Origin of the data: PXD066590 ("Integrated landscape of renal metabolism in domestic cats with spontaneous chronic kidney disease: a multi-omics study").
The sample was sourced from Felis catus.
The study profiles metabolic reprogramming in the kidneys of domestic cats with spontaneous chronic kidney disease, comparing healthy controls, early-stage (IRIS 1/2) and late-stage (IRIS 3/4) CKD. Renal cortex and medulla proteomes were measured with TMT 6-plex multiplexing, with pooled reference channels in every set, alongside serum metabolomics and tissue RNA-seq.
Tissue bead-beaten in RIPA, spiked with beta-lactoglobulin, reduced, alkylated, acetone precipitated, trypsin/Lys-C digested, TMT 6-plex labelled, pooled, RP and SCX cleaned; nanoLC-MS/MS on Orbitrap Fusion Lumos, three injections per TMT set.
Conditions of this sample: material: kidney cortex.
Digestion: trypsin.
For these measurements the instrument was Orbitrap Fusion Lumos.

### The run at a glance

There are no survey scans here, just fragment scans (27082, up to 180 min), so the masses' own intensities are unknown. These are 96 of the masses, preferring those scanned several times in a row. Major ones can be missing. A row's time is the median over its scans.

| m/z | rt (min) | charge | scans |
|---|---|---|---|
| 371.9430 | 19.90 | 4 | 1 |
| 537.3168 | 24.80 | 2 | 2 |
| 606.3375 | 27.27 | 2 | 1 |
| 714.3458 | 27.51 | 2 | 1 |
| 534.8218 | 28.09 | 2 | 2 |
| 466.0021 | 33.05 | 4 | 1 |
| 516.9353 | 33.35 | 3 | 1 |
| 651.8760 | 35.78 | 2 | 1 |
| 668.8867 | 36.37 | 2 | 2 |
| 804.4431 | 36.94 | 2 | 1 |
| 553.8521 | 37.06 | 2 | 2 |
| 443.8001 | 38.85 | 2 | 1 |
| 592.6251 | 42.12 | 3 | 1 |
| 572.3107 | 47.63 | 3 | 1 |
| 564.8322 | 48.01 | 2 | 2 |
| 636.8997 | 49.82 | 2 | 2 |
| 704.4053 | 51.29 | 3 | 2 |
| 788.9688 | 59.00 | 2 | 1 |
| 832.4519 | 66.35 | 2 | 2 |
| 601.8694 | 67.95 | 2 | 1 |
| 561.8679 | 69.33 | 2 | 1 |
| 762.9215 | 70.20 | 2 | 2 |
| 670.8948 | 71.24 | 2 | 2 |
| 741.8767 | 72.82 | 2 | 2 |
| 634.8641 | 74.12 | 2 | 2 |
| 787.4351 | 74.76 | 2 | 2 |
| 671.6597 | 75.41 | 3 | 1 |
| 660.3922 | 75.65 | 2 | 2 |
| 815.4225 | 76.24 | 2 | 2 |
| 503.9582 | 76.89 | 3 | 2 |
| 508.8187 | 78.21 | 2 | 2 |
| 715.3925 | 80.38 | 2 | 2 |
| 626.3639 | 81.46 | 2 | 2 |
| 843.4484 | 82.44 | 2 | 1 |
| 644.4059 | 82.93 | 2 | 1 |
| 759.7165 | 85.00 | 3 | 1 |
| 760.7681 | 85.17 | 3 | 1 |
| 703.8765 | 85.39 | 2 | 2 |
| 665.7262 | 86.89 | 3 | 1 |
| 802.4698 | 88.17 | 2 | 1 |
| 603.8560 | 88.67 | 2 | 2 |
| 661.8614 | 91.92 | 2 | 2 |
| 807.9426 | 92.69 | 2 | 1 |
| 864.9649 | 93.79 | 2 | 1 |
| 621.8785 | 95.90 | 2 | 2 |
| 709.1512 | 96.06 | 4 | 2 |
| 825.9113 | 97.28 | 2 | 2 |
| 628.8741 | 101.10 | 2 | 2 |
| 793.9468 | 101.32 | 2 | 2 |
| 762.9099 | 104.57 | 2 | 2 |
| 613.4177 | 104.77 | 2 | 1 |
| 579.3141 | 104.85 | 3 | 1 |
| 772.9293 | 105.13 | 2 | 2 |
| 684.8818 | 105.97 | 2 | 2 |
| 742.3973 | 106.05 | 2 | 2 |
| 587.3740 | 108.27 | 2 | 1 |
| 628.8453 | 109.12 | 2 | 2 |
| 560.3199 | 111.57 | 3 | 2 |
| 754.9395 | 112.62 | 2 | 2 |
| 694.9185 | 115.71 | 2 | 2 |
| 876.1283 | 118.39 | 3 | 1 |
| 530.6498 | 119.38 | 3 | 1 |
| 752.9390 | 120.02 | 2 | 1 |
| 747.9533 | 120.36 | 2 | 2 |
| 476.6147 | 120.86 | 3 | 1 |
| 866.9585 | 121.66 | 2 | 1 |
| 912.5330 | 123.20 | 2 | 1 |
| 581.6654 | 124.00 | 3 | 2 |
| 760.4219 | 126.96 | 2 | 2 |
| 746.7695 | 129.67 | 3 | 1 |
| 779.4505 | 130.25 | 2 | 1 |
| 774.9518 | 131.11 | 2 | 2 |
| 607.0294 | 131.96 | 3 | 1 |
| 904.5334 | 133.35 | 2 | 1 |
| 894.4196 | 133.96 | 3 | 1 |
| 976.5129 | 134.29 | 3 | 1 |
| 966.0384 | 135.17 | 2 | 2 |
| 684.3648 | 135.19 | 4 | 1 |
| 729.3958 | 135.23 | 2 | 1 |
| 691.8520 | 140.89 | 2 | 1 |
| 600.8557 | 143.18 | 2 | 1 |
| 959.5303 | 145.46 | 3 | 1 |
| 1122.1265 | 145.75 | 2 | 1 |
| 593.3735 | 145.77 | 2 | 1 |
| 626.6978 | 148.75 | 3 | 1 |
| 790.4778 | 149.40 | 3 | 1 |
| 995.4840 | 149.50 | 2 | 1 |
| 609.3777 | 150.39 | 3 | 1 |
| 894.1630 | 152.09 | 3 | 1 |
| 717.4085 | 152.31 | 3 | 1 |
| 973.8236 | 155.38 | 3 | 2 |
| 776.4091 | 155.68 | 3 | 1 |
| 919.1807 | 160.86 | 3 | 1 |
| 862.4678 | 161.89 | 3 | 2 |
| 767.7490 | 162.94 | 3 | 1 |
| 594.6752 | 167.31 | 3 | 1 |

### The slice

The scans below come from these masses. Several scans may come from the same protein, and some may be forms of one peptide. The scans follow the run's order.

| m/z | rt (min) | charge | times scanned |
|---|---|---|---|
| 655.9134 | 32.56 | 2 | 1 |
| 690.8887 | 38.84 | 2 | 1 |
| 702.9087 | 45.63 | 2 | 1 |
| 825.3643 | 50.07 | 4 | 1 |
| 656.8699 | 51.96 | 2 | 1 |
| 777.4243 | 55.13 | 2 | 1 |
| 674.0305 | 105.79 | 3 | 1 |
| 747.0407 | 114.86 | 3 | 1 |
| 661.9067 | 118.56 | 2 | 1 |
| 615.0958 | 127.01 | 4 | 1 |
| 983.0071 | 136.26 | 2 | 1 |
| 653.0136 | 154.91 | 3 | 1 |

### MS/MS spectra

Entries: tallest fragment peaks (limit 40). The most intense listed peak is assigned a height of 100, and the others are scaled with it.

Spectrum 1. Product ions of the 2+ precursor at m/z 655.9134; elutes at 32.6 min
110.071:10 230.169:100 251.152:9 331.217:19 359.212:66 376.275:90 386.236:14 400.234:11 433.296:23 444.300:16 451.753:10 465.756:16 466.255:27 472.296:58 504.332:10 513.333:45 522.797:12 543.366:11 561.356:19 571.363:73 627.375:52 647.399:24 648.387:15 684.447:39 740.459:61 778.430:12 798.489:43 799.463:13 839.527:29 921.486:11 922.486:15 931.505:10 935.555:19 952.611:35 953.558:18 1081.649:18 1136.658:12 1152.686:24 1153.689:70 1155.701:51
Peak identities: 376.275 = y1+, 513.333 = y2+, 627.375 = y3+, 740.459 = y4+, 839.527 = y5+, 952.611 = y6+, 359.212 = b1+, 472.296 = b2+, 571.363 = b3+, 684.447 = b4+, 798.489 = b5+, 935.555 = b6+, 331.217 = a1+, 444.300 = a2+, 543.366 = a3+, 647.399 = precursor-NH3++, 110.071 = immonium H, 230.169 = cleaved tag
Putative peptide: (+229.16)-EIVINHK(+229.16) 0.99

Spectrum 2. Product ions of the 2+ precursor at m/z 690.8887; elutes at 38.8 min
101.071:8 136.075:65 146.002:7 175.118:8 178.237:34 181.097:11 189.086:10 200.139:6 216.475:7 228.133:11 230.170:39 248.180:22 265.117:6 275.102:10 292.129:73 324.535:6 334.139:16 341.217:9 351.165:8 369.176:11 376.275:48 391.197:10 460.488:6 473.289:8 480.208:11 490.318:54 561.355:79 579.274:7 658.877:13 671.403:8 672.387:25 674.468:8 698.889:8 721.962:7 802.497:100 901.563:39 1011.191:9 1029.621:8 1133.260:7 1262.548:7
Peak identities: 376.275 = y1+, 490.318 = y2+, 561.355 = y3+, 802.497 = y5+, 901.563 = y6+, 1029.621 = y7+, 189.086 = b2+, 480.208 = b4+, 579.274 = b5+, 473.289 = y2-NH3+, 671.403 = y4-H2O+, 672.387 = y4-NH3+, 334.139 = b3-H2O+, 200.139 = QV-CO internal, 228.133 = QV internal, 265.117 = TY internal, 292.129 = YQ internal, 341.217 = QVL internal, 391.197 = YQV internal, 101.071 = immonium Q, 136.075 = immonium Y, 230.170 = cleaved tag
Putative peptide: STYQVLQANK(+229.16) 0.99

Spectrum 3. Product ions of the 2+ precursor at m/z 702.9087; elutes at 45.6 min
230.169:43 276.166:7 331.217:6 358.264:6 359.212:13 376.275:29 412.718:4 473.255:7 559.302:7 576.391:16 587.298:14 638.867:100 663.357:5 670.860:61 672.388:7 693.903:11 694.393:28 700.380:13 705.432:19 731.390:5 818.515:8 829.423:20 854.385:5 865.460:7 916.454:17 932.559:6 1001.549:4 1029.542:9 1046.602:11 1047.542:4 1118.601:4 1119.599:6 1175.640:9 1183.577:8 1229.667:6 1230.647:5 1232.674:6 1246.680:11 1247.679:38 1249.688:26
Peak identities: 376.275 = y1+, 576.391 = y3+, 705.432 = y4+, 818.515 = y5+, 932.559 = y6+, 1046.602 = y7+, 359.212 = b1+, 473.255 = b2+, 587.298 = b3+, 700.380 = b4+, 829.423 = b5+, 916.454 = b6+, 1029.542 = b7+, 358.264 = y1-H2O+, 331.217 = a1+, 559.302 = a3+, 672.388 = a4+, 1001.549 = a7+, 693.903 = precursor-H2O++, 694.393 = precursor-NH3++, 230.169 = cleaved tag
Putative peptide: (+229.16)-ENNIESIK(+229.16) 0.99

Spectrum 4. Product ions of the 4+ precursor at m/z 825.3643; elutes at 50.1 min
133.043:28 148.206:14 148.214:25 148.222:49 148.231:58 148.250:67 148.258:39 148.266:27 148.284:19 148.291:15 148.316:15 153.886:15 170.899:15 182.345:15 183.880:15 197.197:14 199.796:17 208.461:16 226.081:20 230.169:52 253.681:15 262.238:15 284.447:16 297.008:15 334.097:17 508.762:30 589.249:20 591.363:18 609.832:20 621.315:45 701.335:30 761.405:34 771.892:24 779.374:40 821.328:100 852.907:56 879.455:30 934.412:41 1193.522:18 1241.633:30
Peak identities: 591.363 = y3+, 879.455 = y5+, 508.762 = y6++, 1241.633 = y8+, 621.315 = y8++, 701.335 = y9++, 779.374 = y11++, 852.907 = y12++, 821.328 = b5+, 934.412 = b6+, 133.043 = immonium C(cam), 230.169 = cleaved tag
Putative peptide: (+229.16)-NSC(+57.02)DDINEC(+57.02)EQFGVC(+57.02)PQHC(+57.02)QNTK(+229.16) 0.90

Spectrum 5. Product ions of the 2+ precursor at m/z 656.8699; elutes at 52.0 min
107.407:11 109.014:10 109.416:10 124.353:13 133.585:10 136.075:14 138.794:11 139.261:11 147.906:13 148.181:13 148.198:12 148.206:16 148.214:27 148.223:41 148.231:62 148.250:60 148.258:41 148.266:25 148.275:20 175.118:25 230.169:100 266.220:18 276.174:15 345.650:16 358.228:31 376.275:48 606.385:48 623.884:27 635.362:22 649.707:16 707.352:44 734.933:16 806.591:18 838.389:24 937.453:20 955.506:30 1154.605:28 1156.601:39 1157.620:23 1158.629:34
Peak identities: 376.275 = y1+, 606.385 = y3+, 955.506 = y6+, 358.228 = b1+, 707.352 = b4+, 838.389 = b5+, 937.453 = b6+, 136.075 = immonium Y, 230.169 = cleaved tag
Putative peptide: (+229.16)-QYADMVK(+229.16) 0.75

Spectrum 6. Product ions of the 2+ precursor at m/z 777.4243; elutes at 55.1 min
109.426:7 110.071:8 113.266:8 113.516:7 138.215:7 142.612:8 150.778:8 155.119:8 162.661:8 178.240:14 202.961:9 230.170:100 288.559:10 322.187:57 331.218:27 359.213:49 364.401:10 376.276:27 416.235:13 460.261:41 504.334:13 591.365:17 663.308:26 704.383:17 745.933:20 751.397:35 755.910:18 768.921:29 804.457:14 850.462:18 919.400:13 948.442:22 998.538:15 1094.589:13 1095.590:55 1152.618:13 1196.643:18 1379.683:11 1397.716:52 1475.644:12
Peak identities: 376.276 = y1+, 504.334 = y2+, 591.365 = y3+, 751.397 = y4+, 850.462 = y5+, 1094.589 = y7+, 359.213 = b1+, 460.261 = b2+, 704.383 = b4+, 331.218 = a1+, 230.170 = cleaved tag
Putative peptide: (+229.16)-ETPFVC(+57.02)SQK(+229.16) 0.99

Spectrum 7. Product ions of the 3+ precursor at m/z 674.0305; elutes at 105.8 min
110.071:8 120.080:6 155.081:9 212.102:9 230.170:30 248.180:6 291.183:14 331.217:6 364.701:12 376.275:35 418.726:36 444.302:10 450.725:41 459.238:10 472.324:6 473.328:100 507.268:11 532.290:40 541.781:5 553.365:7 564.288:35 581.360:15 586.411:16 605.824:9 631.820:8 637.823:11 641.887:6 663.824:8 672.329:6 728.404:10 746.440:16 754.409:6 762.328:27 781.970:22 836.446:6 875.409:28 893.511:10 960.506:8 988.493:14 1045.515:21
Peak identities: 376.275 = y1+, 473.328 = y2+, 586.411 = y3+, 746.440 = y4+, 893.511 = y5+, 331.217 = b1+, 444.302 = b2+, 581.360 = b3+, 291.183 = b3++, 364.701 = b4++, 450.725 = b6++, 507.268 = b7++, 564.288 = b8++, 637.823 = b9++, 836.446 = b6-CH4SO+, 553.365 = a3+, 110.071 = immonium H, 120.080 = immonium F, 230.170 = cleaved tag
Putative peptide: (+229.16)-TIHM(+15.99)GDLNFC(+57.02)LPK(+229.16) 0.99

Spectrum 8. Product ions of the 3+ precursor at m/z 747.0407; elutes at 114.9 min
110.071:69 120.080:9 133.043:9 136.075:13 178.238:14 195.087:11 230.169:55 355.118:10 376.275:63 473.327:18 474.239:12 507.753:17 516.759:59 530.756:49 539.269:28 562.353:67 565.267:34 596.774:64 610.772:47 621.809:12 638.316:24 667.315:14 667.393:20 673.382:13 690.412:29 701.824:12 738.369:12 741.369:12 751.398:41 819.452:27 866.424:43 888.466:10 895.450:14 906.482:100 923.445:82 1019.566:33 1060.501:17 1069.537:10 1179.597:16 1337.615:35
Peak identities: 376.275 = y1+, 562.353 = y2+, 690.412 = y3+, 819.452 = y4+, 906.482 = y5+, 1019.566 = y6+, 1179.597 = y7+, 638.316 = b3+, 751.398 = b4+, 866.424 = b5+, 923.445 = b6+, 1060.501 = b7+, 530.756 = b7++, 610.772 = b8++, 667.315 = b9++, 673.382 = y3-NH3+, 888.466 = y5-H2O+, 701.824 = b10-H2O++, 895.450 = a6+, 741.369 = precursor-NH3+++, 195.087 = GH internal, 355.118 = GHC(+57.02) internal, 110.071 = immonium H, 120.080 = immonium F, 133.043 = immonium C(cam), 230.169 = cleaved tag
Putative peptide: (+229.16)-FTC(+57.02)LN(+0.98)GHC(+57.02)ISEQWK(+229.16) 0.99

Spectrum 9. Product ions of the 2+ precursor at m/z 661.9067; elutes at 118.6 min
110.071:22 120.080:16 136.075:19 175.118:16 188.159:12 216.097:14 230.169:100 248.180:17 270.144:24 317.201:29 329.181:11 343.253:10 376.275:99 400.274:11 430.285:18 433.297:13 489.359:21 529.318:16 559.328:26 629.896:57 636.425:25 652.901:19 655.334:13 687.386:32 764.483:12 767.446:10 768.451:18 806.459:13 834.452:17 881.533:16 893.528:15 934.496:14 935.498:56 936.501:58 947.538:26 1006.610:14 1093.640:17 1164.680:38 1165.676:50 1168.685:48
Peak identities: 376.275 = y1+, 489.359 = y2+, 636.425 = y3+, 764.483 = y4+, 893.528 = y5+, 1006.610 = y6+, 317.201 = b1+, 430.285 = b2+, 559.328 = b3+, 687.386 = b4+, 834.452 = b5+, 947.538 = b6+, 806.459 = a5+, 652.901 = precursor-H2O++, 120.080 = immonium F, 230.169 = cleaved tag
Putative peptide: (+229.16)-SLEQFLK(+229.16) 0.99

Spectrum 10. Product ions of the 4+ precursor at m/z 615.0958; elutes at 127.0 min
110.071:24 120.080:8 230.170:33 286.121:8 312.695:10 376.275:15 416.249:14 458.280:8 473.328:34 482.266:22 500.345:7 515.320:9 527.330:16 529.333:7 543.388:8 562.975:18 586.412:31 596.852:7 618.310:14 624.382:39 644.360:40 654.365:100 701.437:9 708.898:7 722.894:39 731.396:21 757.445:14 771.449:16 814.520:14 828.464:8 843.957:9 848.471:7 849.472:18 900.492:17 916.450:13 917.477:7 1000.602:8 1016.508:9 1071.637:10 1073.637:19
Peak identities: 527.330 = y5+, 624.382 = y6+, 312.695 = y6++, 771.449 = y7+, 900.492 = y8+, 458.280 = b2+, 515.320 = b5++, 596.852 = b6++, 654.365 = b7++, 722.894 = b8++, 482.266 = b8+++, 843.957 = b10++, 562.975 = b10+++, 110.071 = immonium H, 120.080 = immonium F, 230.170 = cleaved tag
Putative peptide: (+229.16)-LDVDK(+229.16)YDHLEFPGVVPR 0.99

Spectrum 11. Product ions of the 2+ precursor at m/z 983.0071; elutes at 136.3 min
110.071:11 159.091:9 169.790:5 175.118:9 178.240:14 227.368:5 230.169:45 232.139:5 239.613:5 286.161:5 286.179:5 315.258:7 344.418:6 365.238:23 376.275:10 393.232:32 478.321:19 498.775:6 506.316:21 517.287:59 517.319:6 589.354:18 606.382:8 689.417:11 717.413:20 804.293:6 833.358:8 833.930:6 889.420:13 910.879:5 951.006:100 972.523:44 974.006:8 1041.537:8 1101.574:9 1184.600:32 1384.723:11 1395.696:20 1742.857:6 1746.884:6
Peak identities: 175.118 = y1+, 232.139 = y2+, 517.287 = y4+, 972.523 = y9+, 1184.600 = y11+, 393.232 = b1+, 506.316 = b2+, 1395.696 = y13-CH4SO+, 589.354 = b3-CH4SO+, 717.413 = b4-CH4SO+, 1384.723 = b11-CH4SO+, 365.238 = a1+, 478.321 = a2+, 951.006 = precursor-CH4SO++, 974.006 = precursor-H2O++, 159.091 = immonium W, 230.169 = cleaved tag
Putative peptide: (+229.16)-YIM(+15.99)QPDGLAVDWVGR 0.99

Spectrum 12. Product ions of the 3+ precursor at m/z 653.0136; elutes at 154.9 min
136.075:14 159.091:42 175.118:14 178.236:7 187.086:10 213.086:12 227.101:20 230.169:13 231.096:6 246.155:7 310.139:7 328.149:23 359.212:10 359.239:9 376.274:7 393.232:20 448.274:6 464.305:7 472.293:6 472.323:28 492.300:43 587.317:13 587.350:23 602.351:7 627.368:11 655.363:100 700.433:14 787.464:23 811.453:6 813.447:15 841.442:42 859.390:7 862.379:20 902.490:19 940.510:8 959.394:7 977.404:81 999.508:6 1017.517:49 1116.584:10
Peak identities: 175.118 = y1+, 246.155 = y2+, 359.239 = y3+, 472.323 = y4+, 587.350 = y5+, 700.433 = y6+, 787.464 = y7+, 902.490 = y8+, 1017.517 = y9+, 1116.584 = y10+, 393.232 = b1+, 492.300 = b2+, 655.363 = b3+, 841.442 = b4+, 940.510 = b5+, 999.508 = y9-H2O+, 464.305 = a2+, 627.368 = a3+, 813.447 = a4+, 136.075 = immonium Y, 159.091 = immonium W, 230.169 = cleaved tag
Putative peptide: (+229.16)-YVYWVDDSLDIIAR 0.99

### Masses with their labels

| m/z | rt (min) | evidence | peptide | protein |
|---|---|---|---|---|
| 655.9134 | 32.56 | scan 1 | (+229.16)-EIVINHK(+229.16) | LRP2 |
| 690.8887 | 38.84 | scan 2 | STYQVLQANK(+229.16) | LRP2 |
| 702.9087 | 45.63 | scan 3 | (+229.16)-ENNIESIK(+229.16) | LRP2 |
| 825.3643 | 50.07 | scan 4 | (+229.16)-NSC(+57.02)DDINEC(+57.02)EQFGVC(+57.02)PQHC(+57.02)QNTK(+229.16) | LRP2 |
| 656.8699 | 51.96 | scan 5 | (+229.16)-QYADMVK(+229.16) (uncertain) | CD14, if the peptide is right |
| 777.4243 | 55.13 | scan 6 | (+229.16)-ETPFVC(+57.02)SQK(+229.16) | LRP2 |
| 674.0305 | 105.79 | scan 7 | (+229.16)-TIHM(+15.99)GDLNFC(+57.02)LPK(+229.16) | LRP2 |
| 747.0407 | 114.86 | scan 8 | (+229.16)-FTC(+57.02)LN(+0.98)GHC(+57.02)ISEQWK(+229.16) | LRP2 |
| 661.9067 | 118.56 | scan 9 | (+229.16)-SLEQFLK(+229.16) | CD14 |
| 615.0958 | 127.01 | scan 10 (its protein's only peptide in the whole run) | (+229.16)-LDVDK(+229.16)YDHLEFPGVVPR | ALG12 (rests on one peptide) |
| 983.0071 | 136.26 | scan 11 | (+229.16)-YIM(+15.99)QPDGLAVDWVGR | LRP2 |
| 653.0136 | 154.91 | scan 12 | (+229.16)-YVYWVDDSLDIIAR | LRP2 |

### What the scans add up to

- Scans 1, 2, 3, 4, 6, 7, 8, 11 and 12: 9 peptides of EGF-like domain-containing protein (LRP2, A0ABI8A380). These scans cover residues 1664-1673, 2248-2261, 2705-2718, 3158-3166, 3262-3268, 3499-3511, 4001-4023, 4138-4152 and 4249-4256 of its 4651 residues.